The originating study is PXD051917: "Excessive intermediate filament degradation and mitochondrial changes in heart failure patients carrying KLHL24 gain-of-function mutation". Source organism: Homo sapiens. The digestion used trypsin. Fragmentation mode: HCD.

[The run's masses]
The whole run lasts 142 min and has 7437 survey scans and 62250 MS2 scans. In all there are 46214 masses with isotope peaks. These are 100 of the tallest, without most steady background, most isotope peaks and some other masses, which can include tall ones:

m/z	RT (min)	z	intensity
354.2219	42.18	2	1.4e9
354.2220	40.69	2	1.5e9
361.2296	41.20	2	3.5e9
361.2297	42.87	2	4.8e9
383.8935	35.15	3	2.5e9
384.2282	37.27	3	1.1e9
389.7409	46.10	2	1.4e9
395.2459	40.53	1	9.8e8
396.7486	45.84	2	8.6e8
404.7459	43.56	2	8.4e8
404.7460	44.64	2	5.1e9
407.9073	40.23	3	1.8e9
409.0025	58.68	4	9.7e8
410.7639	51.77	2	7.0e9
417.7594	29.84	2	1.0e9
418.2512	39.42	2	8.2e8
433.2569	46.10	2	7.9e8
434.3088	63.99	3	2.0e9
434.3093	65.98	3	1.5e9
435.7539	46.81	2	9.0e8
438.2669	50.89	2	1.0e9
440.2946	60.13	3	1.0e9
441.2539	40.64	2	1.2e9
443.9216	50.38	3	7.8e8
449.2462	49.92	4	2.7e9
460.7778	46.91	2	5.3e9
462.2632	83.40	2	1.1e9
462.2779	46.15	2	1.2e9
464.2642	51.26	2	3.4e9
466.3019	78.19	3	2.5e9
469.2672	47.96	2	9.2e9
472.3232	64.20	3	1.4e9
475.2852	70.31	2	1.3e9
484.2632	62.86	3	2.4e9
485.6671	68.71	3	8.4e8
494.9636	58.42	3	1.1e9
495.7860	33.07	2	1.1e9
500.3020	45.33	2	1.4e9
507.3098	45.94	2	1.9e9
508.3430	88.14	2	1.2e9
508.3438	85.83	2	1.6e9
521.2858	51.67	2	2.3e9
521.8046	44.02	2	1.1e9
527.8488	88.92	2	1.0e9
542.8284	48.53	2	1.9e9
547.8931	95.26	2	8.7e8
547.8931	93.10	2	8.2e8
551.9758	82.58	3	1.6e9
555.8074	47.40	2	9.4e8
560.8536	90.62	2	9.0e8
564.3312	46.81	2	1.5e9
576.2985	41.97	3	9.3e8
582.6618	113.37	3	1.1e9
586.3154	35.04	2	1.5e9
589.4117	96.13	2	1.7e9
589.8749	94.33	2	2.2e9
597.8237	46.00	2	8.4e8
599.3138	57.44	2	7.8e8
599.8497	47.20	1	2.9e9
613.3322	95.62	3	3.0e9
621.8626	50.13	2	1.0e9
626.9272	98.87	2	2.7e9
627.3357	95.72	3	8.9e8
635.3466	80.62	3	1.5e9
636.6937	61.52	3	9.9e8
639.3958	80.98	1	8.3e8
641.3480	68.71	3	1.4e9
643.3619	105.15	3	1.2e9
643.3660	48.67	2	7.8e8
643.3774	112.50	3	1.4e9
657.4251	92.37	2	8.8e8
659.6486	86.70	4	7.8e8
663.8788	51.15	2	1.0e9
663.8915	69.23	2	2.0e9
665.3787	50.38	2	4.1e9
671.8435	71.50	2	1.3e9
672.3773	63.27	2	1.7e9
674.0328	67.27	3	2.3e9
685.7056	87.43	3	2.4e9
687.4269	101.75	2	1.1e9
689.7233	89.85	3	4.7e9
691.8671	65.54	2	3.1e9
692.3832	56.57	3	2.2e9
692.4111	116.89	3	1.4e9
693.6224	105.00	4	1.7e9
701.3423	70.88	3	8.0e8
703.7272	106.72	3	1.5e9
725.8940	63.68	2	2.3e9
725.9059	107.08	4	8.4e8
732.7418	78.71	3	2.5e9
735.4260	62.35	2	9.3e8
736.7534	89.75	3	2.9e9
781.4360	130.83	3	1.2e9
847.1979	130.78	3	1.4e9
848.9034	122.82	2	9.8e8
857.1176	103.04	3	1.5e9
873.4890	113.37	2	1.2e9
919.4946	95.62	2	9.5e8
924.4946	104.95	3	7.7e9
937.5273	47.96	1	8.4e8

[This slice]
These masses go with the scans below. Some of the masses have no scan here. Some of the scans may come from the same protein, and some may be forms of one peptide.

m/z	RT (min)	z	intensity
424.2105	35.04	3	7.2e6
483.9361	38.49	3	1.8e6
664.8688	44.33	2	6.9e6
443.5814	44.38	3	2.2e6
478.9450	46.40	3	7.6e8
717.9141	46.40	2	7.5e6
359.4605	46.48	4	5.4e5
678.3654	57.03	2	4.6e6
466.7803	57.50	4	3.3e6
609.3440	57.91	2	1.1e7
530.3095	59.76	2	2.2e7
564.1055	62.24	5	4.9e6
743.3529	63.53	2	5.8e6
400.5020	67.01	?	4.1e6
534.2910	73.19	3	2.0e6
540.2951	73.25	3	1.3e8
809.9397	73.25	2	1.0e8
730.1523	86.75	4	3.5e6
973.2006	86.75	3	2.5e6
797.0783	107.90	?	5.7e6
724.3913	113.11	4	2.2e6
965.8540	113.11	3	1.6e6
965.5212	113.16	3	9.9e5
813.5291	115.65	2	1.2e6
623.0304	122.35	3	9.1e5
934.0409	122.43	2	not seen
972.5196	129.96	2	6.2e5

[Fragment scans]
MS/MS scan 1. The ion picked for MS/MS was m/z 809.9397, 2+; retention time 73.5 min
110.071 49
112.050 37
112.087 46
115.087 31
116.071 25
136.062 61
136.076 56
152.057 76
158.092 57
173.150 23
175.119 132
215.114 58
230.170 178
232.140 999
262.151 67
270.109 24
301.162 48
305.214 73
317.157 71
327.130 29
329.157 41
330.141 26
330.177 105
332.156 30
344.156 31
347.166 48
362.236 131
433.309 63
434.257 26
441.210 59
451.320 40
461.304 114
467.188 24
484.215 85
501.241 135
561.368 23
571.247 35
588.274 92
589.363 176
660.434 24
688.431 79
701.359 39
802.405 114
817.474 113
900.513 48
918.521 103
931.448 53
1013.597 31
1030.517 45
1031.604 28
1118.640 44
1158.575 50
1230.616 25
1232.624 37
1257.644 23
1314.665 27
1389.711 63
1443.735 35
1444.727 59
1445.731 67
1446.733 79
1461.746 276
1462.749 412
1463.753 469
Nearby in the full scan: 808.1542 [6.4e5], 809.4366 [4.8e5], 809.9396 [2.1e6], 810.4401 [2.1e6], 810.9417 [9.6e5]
First choice: (tmtpro)-GVQVETISPGDGR
Reliability: 0.99
Peak annotations:
112.087 → imm R-NH3
158.092 → y1-NH3
175.119 → y1
215.114 → y2-NH3
232.140 → y2
270.109 → internal PGD
305.214 → cleaved tag
327.130 → internal PGDG
329.157 → y3-H2O
330.141 → y3-NH3
347.166 → y3
362.236 → b1
433.309 → a2
461.304 → b2
484.215 → y5-NH3
501.241 → y5
561.368 → a3
571.247 → y6-NH3
588.274 → y6
589.363 → b3
660.434 → a4
688.431 → b4
701.359 → y7
802.405 → y8
817.474 → b5
900.513 → b6-H2O
918.521 → b6
931.448 → y9
1013.597 → b7-H2O
1030.517 → y10
1031.604 → b7
1118.640 → b8
1158.575 → y11
1257.644 → y12

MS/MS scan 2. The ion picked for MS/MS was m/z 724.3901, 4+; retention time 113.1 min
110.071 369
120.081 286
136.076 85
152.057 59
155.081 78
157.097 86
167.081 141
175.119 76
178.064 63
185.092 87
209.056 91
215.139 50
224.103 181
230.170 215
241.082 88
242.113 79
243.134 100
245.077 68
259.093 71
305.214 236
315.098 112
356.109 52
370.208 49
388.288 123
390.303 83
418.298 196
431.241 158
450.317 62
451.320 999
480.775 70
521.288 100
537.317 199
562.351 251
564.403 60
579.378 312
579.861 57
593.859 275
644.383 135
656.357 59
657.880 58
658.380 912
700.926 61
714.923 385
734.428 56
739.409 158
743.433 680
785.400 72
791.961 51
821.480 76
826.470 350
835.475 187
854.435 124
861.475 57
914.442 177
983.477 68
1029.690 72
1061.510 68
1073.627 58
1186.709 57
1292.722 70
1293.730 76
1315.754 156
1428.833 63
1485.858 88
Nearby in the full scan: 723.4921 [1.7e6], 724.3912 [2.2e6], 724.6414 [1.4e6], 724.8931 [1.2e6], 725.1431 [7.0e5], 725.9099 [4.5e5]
First choice: (tmtpro)-LGRDDVLLELGPSIEEDC(cam)QK(tmtpro)
Reliability: 0.99
Peak annotations:
155.081 → internal GP
157.097 → internal PS-CO
167.081 → internal PS-H2O
185.092 → internal PS
215.139 → internal LE-CO
224.103 → internal GPS-H2O
241.082 → internal EE-H2O
242.113 → internal GPS
243.134 → internal LE
245.077 → internal ED
259.093 → internal EE
305.214 → cleaved tag
370.208 → y3++
390.303 → a1
418.298 → b1
431.241 → b5++
451.320 → y1
480.775 → b6++
537.317 → b7++
562.351 → y2-NH3
579.378 → y2
593.859 → b8++
658.380 → b9++
714.923 → b10++
734.428 → b11-H2O++
739.409 → y3
743.433 → b11++
791.961 → b12++
826.470 → b13-H2O++
835.475 → b13++
854.435 → y4
861.475 → b5
983.477 → y5
1073.627 → b7
1186.709 → b8
1315.754 → b9
1428.833 → b10
1485.858 → b11

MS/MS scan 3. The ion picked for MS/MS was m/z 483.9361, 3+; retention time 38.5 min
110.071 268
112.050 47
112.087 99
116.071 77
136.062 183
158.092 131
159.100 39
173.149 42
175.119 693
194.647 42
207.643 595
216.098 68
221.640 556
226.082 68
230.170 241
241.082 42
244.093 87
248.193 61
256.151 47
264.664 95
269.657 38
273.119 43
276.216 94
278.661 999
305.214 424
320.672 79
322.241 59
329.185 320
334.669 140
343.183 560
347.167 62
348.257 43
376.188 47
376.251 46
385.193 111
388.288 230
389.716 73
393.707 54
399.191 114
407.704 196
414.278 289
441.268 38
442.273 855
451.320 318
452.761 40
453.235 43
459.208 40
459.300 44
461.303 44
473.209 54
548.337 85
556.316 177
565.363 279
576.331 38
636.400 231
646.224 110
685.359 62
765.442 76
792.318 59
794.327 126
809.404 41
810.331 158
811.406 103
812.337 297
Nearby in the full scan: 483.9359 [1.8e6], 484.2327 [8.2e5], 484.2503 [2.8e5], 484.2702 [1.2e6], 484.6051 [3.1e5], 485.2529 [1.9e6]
First choice: (tmtpro)-HNEEANK(tmtpro)
Reliability: 0.99
Peak annotations:
110.071 → imm H
216.098 → internal NE-CO
221.640 → b1++
226.082 → internal NE-H2O
244.093 → internal NE
269.657 → b2-H2O++
278.661 → b2++
305.214 → cleaved tag
334.669 → b3-NH3++
343.183 → b3++
399.191 → b4-NH3++
407.704 → b4++
414.278 → a1
442.273 → b1
451.320 → y1
548.337 → y2-NH3
556.316 → b2
565.363 → y2
636.400 → y3
685.359 → b3
765.442 → y4

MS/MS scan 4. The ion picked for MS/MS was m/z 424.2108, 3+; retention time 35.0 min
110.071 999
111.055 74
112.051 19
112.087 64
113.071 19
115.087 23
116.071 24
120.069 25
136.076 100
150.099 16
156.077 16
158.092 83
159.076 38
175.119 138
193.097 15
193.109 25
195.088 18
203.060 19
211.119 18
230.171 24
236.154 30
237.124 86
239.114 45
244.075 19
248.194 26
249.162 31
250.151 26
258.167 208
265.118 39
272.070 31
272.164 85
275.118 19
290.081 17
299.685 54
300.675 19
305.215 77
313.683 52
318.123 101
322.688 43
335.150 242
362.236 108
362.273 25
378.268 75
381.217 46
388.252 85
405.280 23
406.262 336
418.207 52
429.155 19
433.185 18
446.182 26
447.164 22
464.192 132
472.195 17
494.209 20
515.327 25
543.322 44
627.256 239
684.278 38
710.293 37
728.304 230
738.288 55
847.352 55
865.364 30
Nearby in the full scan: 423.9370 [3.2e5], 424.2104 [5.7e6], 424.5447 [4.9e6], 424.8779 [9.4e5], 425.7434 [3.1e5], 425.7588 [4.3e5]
First choice: (tmtpro)-THTYEC(cam)R
Reliability: 0.99
Peak annotations:
110.071 → imm H
112.087 → imm R-NH3
136.076 → imm Y
158.092 → y1-NH3
175.119 → y1
211.119 → internal HT-CO
237.124 → internal TY-CO
239.114 → internal HT
265.118 → internal TY
272.070 → internal EC(cam)-H2O
272.164 → b2++
290.081 → internal EC(cam)
305.215 → cleaved tag
313.683 → b3-H2O++
318.123 → y2-NH3
322.688 → b3++
335.150 → y2
378.268 → a1
406.262 → b1
418.207 → parent-H2O+++
433.185 → y6++
446.182 → y3-H2O
447.164 → y3-NH3
464.192 → y3
515.327 → a2
543.322 → b2
627.256 → y4
710.293 → y5-H2O
728.304 → y5
847.352 → y6-H2O
865.364 → y6

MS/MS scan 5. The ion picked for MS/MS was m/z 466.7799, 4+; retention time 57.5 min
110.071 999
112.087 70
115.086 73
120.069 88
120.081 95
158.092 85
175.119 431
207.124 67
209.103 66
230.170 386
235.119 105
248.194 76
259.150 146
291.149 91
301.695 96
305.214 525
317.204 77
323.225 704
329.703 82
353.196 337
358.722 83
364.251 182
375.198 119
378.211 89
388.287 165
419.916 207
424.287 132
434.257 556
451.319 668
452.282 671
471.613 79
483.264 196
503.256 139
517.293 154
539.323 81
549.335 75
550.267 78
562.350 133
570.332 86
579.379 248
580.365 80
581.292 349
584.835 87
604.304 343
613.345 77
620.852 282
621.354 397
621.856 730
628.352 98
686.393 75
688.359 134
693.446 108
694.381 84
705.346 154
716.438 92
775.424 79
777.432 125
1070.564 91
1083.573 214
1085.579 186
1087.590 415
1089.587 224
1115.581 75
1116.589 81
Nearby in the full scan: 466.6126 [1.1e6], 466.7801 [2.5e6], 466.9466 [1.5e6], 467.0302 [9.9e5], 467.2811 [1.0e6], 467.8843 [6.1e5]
First choice: (tmtpro)-FALSLSPGAHQK(tmtpro)
Reliability: 0.90
Peak annotations:
110.071 → imm H
120.081 → imm F
305.214 → cleaved tag
358.722 → y3++
424.287 → a1
451.319 → y1
452.282 → b1
471.613 → y11+++
562.350 → y2-NH3
579.379 → y2
716.438 → y3

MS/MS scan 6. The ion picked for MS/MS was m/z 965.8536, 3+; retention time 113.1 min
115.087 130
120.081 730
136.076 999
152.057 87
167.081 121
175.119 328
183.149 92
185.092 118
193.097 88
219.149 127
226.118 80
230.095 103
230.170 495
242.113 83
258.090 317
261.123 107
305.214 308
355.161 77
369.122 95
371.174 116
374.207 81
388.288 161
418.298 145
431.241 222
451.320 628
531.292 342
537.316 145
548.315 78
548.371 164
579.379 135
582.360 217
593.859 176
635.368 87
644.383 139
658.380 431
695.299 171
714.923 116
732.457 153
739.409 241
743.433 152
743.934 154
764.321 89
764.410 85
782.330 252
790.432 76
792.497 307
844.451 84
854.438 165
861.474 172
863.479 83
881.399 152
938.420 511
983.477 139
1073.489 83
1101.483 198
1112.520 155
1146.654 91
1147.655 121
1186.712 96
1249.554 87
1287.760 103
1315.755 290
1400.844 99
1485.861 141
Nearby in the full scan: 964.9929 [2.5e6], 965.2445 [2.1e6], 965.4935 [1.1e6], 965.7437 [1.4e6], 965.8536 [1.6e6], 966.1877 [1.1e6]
First choice: (tmtpro)-LGRDDVLLELGPSIEEDC(cam)QK(tmtpro) at M+1
Reliability: 0.99
Peak annotations:
242.113 → internal GPS
305.214 → cleaved tag
418.298 → b1
431.241 → b5++
451.320 → y1
537.316 → b7++
579.379 → y2
593.859 → b8++
658.380 → b9++
714.923 → b10++
739.409 → y3
743.433 → b11++
743.934 → b11++ iso1
844.451 → b5-NH3
854.438 → y4
861.474 → b5
983.477 → y5
1112.520 → y6
1186.712 → b8
1287.760 → a9
1315.755 → b9
1485.861 → b11

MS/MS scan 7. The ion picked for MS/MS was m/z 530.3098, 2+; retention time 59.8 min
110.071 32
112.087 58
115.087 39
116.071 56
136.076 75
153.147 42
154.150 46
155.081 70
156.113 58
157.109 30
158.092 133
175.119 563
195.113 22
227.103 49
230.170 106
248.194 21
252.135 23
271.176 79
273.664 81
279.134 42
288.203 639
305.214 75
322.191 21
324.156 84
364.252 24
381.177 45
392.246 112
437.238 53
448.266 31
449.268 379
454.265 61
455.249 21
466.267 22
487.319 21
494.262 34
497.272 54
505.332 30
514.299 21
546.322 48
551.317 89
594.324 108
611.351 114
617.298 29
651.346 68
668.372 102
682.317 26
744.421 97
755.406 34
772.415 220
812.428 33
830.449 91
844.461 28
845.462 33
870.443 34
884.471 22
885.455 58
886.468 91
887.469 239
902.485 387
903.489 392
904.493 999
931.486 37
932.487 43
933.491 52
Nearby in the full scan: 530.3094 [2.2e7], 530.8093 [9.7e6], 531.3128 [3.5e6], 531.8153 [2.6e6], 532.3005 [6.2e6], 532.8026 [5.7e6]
First choice: (tmtpro)-SGPPELR
Reliability: 0.99
Peak annotations:
112.087 → imm R-NH3
157.109 → y1-H2O
158.092 → y1-NH3
175.119 → y1
252.135 → internal GPP
271.176 → y2-NH3
288.203 → y2
305.214 → cleaved tag
324.156 → internal PPE
364.252 → a1
381.177 → internal GPPE
392.246 → b1
437.238 → internal PPEL
449.268 → b2
497.272 → y4-NH3
514.299 → y4
546.322 → b3
594.324 → y5-NH3
611.351 → y5
651.346 → y6-NH3
668.372 → y6
744.421 → a5
772.415 → b5

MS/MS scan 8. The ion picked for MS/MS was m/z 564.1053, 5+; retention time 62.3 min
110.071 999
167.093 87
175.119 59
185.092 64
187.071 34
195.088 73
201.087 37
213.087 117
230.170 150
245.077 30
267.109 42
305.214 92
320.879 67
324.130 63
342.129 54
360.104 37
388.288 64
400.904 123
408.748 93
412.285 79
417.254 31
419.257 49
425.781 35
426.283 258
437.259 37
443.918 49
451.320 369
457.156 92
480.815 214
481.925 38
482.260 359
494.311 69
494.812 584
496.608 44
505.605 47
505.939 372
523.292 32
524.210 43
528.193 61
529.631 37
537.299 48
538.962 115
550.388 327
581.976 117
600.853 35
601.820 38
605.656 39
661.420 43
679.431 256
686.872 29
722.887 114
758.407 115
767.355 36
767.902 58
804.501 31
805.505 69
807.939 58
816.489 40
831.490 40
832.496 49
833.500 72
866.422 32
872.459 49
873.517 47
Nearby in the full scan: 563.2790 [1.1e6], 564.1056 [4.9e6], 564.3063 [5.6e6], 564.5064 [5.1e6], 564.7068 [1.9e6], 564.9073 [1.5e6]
First choice: (tmtpro)-NK(tmtpro)HPDEDAVEAEGHEVK(tmtpro)
Reliability: 0.99
Peak annotations:
110.071 → imm H
167.093 → internal GH-CO
185.092 → internal PD-CO
187.071 → internal DA
195.088 → internal GH
201.087 → internal EA
213.087 → internal PD
245.077 → internal DE
267.109 → internal HE
305.214 → cleaved tag
324.130 → internal EGH
342.129 → internal PDE
360.104 → internal DED
400.904 → b5+++
408.748 → y4++
419.257 → b1
426.283 → b2++
437.259 → y5++
443.918 → b6+++
451.320 → y1
457.156 → internal PDED
482.260 → b7+++
494.812 → b3++
505.939 → b8+++
528.193 → internal PDEDA
537.299 → y7++
538.962 → b9+++
550.388 → y2
581.976 → b10+++
600.853 → b5++
601.820 → y8++
605.656 → b11+++
661.420 → y3-H2O
679.431 → y3
686.872 → y10++
722.887 → b7++
758.407 → b8++
807.939 → b9++
816.489 → y4
866.422 → y13++
872.459 → b10++
873.517 → y5

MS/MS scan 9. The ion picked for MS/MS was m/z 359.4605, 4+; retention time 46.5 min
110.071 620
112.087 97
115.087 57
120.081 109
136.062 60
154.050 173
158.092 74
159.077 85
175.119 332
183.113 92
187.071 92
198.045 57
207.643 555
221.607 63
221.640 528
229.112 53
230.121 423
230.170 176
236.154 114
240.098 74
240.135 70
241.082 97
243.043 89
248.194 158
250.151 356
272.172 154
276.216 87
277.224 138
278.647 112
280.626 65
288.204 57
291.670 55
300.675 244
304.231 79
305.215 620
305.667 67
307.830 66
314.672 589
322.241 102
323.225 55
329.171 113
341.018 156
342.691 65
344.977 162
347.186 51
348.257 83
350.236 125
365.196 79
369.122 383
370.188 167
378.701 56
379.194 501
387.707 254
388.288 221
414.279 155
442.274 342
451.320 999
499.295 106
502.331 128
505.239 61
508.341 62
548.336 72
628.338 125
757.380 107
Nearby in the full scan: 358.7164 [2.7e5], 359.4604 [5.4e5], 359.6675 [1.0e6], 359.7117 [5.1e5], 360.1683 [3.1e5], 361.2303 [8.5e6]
First choice: (tmtpro)-HGEEQVK(tmtpro)
Reliability: 0.95
Peak annotations:
110.071 → imm H
221.640 → b1++
250.151 → b2++
305.215 → cleaved tag
305.667 → b3-H2O++
314.672 → b3++
370.188 → b4-H2O++
379.194 → b4++
414.279 → a1
442.274 → b1
451.320 → y1
499.295 → b2
628.338 → b3
757.380 → b4

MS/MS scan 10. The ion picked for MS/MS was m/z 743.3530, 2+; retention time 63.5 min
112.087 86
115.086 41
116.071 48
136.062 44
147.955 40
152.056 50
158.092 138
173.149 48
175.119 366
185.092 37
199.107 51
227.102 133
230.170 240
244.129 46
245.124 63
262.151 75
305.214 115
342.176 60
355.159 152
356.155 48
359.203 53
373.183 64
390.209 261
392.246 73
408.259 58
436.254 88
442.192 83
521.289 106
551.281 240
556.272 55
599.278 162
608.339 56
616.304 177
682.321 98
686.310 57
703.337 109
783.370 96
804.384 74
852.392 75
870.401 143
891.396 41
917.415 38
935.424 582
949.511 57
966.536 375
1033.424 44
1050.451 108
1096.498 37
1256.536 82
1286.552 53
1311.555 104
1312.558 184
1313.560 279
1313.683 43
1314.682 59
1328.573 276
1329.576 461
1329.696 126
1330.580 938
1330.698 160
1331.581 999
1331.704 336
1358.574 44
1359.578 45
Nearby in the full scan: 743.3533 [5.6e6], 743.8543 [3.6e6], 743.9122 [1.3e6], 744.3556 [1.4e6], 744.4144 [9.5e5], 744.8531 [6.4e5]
First choice: (tmtpro)-MDMTSPEQSR
Reliability: 0.99
Peak annotations:
112.087 → imm R-NH3
158.092 → y1-NH3
175.119 → y1
245.124 → y2-NH3
262.151 → y2
305.214 → cleaved tag
355.159 → internal PEQ
373.183 → y3-NH3
390.209 → y3
408.259 → a1
436.254 → b1
442.192 → internal SPEQ
551.281 → b2
599.278 → y5-NH3
616.304 → y5
682.321 → b3
686.310 → y6-NH3
703.337 → y6
783.370 → b4
804.384 → y7
852.392 → b5-H2O
870.401 → b5
917.415 → y8-H2O
935.424 → y8
1033.424 → y9-NH3
1050.451 → y9
1096.498 → b7

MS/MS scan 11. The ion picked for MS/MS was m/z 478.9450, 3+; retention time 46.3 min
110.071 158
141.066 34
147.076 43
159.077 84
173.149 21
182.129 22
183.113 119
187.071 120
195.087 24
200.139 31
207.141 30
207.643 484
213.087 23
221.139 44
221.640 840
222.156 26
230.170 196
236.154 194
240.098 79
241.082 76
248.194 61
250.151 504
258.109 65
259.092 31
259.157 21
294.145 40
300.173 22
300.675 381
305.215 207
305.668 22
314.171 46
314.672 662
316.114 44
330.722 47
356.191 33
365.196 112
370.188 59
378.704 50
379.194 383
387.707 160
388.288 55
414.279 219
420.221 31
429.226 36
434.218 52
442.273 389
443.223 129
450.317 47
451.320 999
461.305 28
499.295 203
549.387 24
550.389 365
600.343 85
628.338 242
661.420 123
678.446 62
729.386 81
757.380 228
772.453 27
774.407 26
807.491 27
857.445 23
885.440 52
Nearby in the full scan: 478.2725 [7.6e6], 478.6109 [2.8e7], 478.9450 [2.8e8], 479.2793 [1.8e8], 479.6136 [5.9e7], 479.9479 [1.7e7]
Same neutral mass as scan 9, at another charge and at about the same time. The peaks in common include that scan's b1++, b2, b2++, b3, b3++, b4, b4++ and y1.
First choice: (tmtpro)-HGEEQVK(tmtpro)
Reliability: 0.99
Peak annotations:
110.071 → imm H
159.077 → internal GE-CO
187.071 → internal GE
221.640 → b1++
240.098 → internal EQ-H2O
241.082 → internal EE-H2O
250.151 → b2++
258.109 → internal EQ
259.092 → internal EE
305.215 → cleaved tag
305.668 → b3-H2O++
314.672 → b3++
316.114 → internal GEE
370.188 → b4-H2O++
379.194 → b4++
414.279 → a1
434.218 → b5-H2O++
442.273 → b1
443.223 → b5++
451.320 → y1
499.295 → b2
550.389 → y2
600.343 → a3
628.338 → b3
661.420 → y3-NH3
678.446 → y3
729.386 → a4
757.380 → b4
807.491 → y4
857.445 → a5
885.440 → b5

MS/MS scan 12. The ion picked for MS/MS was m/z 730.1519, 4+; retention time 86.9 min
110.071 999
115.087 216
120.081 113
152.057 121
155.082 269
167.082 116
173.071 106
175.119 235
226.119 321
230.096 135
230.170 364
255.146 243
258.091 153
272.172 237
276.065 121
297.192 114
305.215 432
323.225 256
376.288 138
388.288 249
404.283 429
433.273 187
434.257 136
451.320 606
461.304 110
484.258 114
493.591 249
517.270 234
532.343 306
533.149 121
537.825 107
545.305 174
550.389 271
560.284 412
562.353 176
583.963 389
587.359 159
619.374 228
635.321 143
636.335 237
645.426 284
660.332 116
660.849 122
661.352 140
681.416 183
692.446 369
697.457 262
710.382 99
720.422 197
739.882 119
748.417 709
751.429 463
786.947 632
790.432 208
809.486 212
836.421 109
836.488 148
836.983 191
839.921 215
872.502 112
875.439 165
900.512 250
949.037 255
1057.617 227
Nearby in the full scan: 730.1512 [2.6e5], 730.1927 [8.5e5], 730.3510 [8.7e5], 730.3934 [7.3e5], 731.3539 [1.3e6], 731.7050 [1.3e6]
First choice: (tmtpro)-QQQEEAEK(tmtpro)PLQVAAVDSSVPR
Reliability: 0.90
Peak annotations:
175.119 → y1
255.146 → y2-NH3
272.172 → y2
305.215 → cleaved tag
433.273 → b1
545.305 → y5
660.332 → y6
790.432 → b8++

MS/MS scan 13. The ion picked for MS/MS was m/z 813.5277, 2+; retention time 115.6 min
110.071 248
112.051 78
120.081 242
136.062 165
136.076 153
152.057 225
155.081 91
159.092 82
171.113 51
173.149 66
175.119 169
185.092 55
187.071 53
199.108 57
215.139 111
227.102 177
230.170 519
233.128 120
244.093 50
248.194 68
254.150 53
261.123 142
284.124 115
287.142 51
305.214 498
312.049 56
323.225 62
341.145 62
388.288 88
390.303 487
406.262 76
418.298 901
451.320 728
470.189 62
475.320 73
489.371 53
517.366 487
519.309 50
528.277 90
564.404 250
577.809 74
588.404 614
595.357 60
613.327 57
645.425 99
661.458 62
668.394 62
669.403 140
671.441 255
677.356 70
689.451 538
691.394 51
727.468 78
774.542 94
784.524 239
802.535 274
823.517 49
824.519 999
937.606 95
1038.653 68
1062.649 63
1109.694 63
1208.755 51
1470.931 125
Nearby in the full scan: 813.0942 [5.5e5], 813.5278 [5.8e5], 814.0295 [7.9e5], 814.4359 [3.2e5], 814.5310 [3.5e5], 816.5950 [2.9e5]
First choice: (tmtpro)-IVATLPYIK(tmtpro)
Reliability: 0.99
Peak annotations:
136.076 → imm Y
171.113 → internal VA
215.139 → internal TL
233.128 → internal PY-CO
261.123 → internal PY
305.214 → cleaved tag
390.303 → a1
418.298 → b1
451.320 → y1
489.371 → a2
517.366 → b2
564.404 → y2
588.404 → b3
661.458 → a4
671.441 → b4-H2O
689.451 → b4
727.468 → y3
774.542 → a5
784.524 → b5-H2O
802.535 → b5
824.519 → y4
937.606 → y5
1038.653 → y6
1062.649 → b7
1109.694 → y7
1208.755 → y8

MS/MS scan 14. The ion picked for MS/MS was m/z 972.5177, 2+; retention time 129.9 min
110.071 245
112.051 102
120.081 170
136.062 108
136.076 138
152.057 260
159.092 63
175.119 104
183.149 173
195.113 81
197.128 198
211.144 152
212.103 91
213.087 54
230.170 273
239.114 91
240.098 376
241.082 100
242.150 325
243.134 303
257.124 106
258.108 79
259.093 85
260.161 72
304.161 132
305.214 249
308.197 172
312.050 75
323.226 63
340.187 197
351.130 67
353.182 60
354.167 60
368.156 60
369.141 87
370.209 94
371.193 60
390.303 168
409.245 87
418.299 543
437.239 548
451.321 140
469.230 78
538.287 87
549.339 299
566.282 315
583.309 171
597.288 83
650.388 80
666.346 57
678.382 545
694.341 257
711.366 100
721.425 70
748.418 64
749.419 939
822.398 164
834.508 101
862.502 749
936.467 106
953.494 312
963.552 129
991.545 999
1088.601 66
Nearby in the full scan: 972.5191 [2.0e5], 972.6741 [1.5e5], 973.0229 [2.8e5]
First choice: (tmtpro)-LMEALEPPLEEQQI
Reliability: 0.99
Peak annotations:
183.149 → internal PL-CO
195.113 → internal PP
211.144 → internal PL
240.098 → internal EQ-H2O
241.082 → internal EE-H2O
242.150 → y2-H2O
243.134 → y2-NH3
257.124 → internal QQ
258.108 → internal EQ
259.093 → internal EE
260.161 → y2
305.214 → cleaved tag
308.197 → internal PPL
340.187 → internal LEP
370.209 → y3-H2O
371.193 → y3-NH3
390.303 → a1
418.299 → b1
437.239 → internal LEPP
469.230 → internal PLEE
549.339 → b2
566.282 → internal PPLEE
597.288 → internal PLEEQ
650.388 → a3
678.382 → b3
694.341 → internal PPLEEQ
721.425 → a4
749.419 → b4
834.508 → a5
862.502 → b5
936.467 → y8-NH3
953.494 → y8
963.552 → a6
991.545 → b6
1088.601 → b7

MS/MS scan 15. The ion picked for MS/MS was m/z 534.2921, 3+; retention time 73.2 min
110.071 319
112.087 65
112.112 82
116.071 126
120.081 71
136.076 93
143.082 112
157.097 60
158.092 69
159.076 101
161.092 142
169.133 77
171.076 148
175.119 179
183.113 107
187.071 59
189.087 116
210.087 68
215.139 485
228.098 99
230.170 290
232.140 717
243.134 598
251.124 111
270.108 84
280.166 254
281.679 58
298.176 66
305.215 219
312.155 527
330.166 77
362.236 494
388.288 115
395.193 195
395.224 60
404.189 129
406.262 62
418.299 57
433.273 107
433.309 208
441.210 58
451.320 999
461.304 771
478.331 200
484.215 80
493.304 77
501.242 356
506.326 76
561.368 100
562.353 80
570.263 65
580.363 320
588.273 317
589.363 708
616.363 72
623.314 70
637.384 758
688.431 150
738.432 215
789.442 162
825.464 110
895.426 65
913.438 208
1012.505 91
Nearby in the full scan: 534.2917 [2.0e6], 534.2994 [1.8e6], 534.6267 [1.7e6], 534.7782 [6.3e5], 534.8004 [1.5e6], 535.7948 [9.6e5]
Relative to scan 1, this peptide measures about 18.01 Da lighter. The peaks in common include that scan's b1, b2, b3, b4, y1, y2, y5 and y6. Shifted by that mass: that scan's y9 to 913.438, y10 to 1012.505.
First choice: (tmtpro)-GVQVET(-h2o)ISPGDGR
Reliability: 0.65
Could also be: (tmtpro)-GVQVE(-h2o)TISPGDGR (0.25)
Peak annotations, taking the likeliest candidate:
112.087 → imm R-NH3
158.092 → y1-NH3
175.119 → y1
232.140 → y2
251.124 → y5++
270.108 → internal PGD
280.166 → internal ISP-H2O
298.176 → internal ISP
305.215 → cleaved tag
312.155 → internal VET(-h2o)
362.236 → b1
404.189 → y4
433.309 → a2
461.304 → b2
484.215 → y5-NH3
501.242 → y5
561.368 → a3
570.263 → y6-H2O
588.273 → y6
589.363 → b3
688.431 → b4
895.426 → y9-H2O
913.438 → y9
1012.505 → y10

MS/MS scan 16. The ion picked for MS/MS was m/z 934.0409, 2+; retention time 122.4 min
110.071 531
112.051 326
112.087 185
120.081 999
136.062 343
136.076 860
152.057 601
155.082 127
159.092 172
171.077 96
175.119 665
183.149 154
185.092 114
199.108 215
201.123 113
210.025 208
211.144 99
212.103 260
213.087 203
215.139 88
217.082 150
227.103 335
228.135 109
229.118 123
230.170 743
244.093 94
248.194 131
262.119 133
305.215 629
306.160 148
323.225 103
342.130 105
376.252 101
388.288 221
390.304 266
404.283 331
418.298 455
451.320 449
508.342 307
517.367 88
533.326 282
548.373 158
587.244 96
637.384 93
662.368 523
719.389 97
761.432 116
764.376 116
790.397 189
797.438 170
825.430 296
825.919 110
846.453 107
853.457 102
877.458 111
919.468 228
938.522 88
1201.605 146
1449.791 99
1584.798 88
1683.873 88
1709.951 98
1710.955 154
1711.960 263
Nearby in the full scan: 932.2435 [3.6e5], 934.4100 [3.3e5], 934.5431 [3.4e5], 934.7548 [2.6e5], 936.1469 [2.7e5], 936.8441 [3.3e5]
First choice: (tmtpro)-IVTGFNGIPFTIQR
Reliability: 0.90
Peak annotations:
112.087 → imm R-NH3
120.081 → imm F
175.119 → y1
305.215 → cleaved tag
390.304 → a1
418.298 → b1
517.367 → b2
761.432 → y6
1449.791 → y13

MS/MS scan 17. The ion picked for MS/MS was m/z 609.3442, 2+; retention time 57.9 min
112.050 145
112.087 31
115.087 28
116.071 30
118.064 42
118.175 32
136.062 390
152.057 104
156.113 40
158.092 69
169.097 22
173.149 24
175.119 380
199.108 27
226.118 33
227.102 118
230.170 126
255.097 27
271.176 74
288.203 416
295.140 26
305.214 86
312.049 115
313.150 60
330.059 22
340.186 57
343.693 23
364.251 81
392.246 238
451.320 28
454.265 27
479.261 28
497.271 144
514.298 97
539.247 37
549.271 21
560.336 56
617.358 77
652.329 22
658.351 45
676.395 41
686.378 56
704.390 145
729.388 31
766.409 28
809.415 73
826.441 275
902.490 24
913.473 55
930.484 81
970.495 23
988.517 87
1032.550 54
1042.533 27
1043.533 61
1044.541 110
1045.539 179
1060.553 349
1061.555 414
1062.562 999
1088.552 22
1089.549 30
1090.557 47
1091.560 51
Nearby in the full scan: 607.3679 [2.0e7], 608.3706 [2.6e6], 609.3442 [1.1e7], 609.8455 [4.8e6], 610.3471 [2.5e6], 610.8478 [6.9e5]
First choice: (tmtpro)-SPAGSPELR
Reliability: 0.99
Peak annotations:
112.087 → imm R-NH3
158.092 → y1-NH3
175.119 → y1
226.118 → internal PAG
271.176 → y2-NH3
288.203 → y2
305.214 → cleaved tag
313.150 → internal PAGS
340.186 → internal PEL
364.251 → a1
392.246 → b1
497.271 → y4-NH3
514.298 → y4
539.247 → internal PAGSPE
560.336 → b3
617.358 → b4
658.351 → y6
676.395 → a5
686.378 → b5-H2O
704.390 → b5
729.388 → y7
809.415 → y8-NH3
826.441 → y8
902.490 → a7
930.484 → b7

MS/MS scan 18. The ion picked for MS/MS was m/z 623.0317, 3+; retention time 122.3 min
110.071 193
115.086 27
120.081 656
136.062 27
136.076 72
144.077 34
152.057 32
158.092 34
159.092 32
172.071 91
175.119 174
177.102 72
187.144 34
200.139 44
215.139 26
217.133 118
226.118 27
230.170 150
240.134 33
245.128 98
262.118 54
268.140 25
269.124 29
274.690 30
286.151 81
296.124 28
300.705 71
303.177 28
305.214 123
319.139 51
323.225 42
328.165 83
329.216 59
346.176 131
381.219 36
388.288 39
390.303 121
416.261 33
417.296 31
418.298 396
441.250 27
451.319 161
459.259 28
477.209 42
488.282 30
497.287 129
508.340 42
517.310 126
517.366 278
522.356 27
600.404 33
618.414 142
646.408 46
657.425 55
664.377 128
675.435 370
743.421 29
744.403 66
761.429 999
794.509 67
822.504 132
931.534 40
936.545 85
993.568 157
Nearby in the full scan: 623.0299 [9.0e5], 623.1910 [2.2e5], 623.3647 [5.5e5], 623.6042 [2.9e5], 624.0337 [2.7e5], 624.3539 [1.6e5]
The same neutral mass as scan 16, at another charge and at about the same time. The peaks in common include that scan's b1, b2, y1 and y6.
First choice: (tmtpro)-IVTGFNGIPFTIQR
Reliability: 0.99
Peak annotations:
120.081 → imm F
144.077 → internal NG-CO
158.092 → y1-NH3
172.071 → internal NG
175.119 → y1
187.144 → internal TI-CO
215.139 → internal TI
217.133 → internal PF-CO
245.128 → internal PF
262.118 → internal FN
286.151 → y2-NH3
303.177 → y2
305.214 → cleaved tag
319.139 → internal GFN
328.165 → internal PFT-H2O
346.176 → internal PFT
381.219 → y6++
390.303 → a1
416.261 → y3
418.298 → b1
459.259 → internal IPFT
517.310 → y4
517.366 → b2
600.404 → b3-H2O
618.414 → b3
657.425 → b4-H2O
664.377 → y5
675.435 → b4
743.421 → y6-H2O
744.403 → y6-NH3
761.429 → y6
794.509 → a5
822.504 → b5
931.534 → y8
936.545 → b6
993.568 → b7

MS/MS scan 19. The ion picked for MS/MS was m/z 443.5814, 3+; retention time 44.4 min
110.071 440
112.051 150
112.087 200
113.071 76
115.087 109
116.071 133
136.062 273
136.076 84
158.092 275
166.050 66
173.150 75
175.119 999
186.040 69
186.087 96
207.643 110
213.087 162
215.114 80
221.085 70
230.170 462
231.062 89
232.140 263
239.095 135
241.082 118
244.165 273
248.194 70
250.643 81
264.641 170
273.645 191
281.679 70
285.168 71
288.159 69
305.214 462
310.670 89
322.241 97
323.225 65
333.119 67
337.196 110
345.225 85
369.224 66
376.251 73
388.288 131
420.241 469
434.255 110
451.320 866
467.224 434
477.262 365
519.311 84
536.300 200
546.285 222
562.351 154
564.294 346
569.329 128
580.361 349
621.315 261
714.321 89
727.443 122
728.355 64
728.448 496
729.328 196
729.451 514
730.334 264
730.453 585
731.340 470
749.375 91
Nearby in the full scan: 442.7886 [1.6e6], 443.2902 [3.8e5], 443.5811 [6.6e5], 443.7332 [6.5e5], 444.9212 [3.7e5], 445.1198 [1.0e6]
First choice: (tmtpro)-DGSGQEK(tmtpro)
Reliability: 0.99
Peak annotations:
281.679 → y2-H2O++
305.214 → cleaved tag
420.241 → b1
451.320 → y1
477.262 → b2
536.300 → a3
546.285 → b3-H2O
562.351 → y2-H2O
564.294 → b3
580.361 → y2
621.315 → b4
749.375 → b5

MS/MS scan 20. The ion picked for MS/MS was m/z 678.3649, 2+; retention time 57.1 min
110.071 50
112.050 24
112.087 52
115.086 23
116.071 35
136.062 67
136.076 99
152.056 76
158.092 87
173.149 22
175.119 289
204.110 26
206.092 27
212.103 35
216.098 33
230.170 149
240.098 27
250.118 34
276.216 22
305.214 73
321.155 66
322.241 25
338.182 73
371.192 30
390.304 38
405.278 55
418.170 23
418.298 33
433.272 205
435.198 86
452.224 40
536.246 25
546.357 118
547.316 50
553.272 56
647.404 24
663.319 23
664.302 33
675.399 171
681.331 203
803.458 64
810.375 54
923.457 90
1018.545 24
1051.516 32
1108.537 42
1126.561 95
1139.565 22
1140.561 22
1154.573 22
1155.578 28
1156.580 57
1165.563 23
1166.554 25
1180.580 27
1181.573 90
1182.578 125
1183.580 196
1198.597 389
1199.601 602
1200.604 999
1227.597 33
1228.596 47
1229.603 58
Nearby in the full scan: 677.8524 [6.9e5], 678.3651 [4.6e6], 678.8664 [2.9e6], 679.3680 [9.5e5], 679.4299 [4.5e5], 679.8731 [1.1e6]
First choice: (tmtpro)-QLEQTNYR
Reliability: 0.99
Peak annotations:
112.087 → imm R-NH3
136.076 → imm Y
158.092 → y1-NH3
175.119 → y1
305.214 → cleaved tag
321.155 → y2-NH3
338.182 → y2
371.192 → internal LEQ
405.278 → a1
433.272 → b1
435.198 → y3-NH3
452.224 → y3
536.246 → y4-NH3
546.357 → b2
553.272 → y4
647.404 → a3
663.319 → y5-H2O
664.302 → y5-NH3
675.399 → b3
681.331 → y5
803.458 → b4
810.375 → y6
923.457 → y7
1018.545 → b6

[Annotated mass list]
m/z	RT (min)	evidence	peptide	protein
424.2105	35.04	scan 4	(tmtpro)-THTYEC(cam)R	POLR2B
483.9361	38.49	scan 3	(tmtpro)-HNEEANK(tmtpro)	CHAMP1
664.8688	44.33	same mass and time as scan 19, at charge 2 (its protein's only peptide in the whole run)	(tmtpro)-DGSGQEK(tmtpro)	RRAS2 (rests on one peptide)
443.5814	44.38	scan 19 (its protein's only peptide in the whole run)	(tmtpro)-DGSGQEK(tmtpro)	RRAS2 (rests on one peptide)
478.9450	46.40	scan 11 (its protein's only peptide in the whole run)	(tmtpro)-HGEEQVK(tmtpro)	PGAM2 (rests on one peptide)
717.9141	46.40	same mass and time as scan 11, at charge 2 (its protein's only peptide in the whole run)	(tmtpro)-HGEEQVK(tmtpro)	PGAM2 (rests on one peptide)
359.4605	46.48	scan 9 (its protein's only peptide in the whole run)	(tmtpro)-HGEEQVK(tmtpro)	PGAM2 (rests on one peptide)
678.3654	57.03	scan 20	(tmtpro)-QLEQTNYR	MYD88
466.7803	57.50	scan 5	(tmtpro)-FALSLSPGAHQK(tmtpro)	MYD88
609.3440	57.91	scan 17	(tmtpro)-SPAGSPELR	CHAMP1
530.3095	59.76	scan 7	(tmtpro)-SGPPELR	CHAMP1
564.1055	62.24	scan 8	(tmtpro)-NK(tmtpro)HPDEDAVEAEGHEVK(tmtpro)	PPP4R2
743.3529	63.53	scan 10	(tmtpro)-MDMTSPEQSR	CHAMP1
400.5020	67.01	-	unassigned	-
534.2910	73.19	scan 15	(tmtpro)-GVQVET(-h2o)ISPGDGR (site uncertain)	FKBP1A
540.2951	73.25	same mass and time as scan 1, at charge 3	(tmtpro)-GVQVETISPGDGR	FKBP1A
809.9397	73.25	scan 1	(tmtpro)-GVQVETISPGDGR	FKBP1A
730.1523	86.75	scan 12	(tmtpro)-QQQEEAEK(tmtpro)PLQVAAVDSSVPR	MYD88
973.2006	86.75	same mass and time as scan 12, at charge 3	(tmtpro)-QQQEEAEK(tmtpro)PLQVAAVDSSVPR	MYD88
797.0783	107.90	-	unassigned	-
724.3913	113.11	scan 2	(tmtpro)-LGRDDVLLELGPSIEEDC(cam)QK(tmtpro)	MYD88
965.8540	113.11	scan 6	(tmtpro)-LGRDDVLLELGPSIEEDC(cam)QK(tmtpro) at M+1	MYD88
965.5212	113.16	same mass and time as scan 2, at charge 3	(tmtpro)-LGRDDVLLELGPSIEEDC(cam)QK(tmtpro)	MYD88
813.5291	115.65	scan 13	(tmtpro)-IVATLPYIK(tmtpro)	POLR2B
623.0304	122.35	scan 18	(tmtpro)-IVTGFNGIPFTIQR	PPP4R2
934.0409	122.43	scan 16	(tmtpro)-IVTGFNGIPFTIQR	PPP4R2
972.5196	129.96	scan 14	(tmtpro)-LMEALEPPLEEQQI	CHAMP1

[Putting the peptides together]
- Scans 2, 5, 6, 12 and 20: 4 peptides of Myeloid differentiation primary response protein MyD88 (MYD88, Q99836). These scans cover residues 96-115, 120-140, 181-188 and 239-250 of its 296 residues.
- Scans 3, 7, 10, 14 and 17: 5 peptides of Chromosome alignment-maintaining phosphoprotein 1 (CHAMP1, Q96JM3). These scans cover residues 392-398, 432-440, 671-680, 791-797 and 799-812 of its 812 residues.
- Scans 4 and 13: 2 peptides of DNA-directed RNA polymerase II subunit RPB2 (POLR2B, P30876). These scans cover residues 256-264 and 1132-1138 of its 1174 residues.
- Scans 8, 16 and 18: 2 peptides of Serine/threonine-protein phosphatase 4 regulatory subunit 2 (PPP4R2, Q9NY27). These scans cover residues 90-103 and 230-246 of its 417 residues.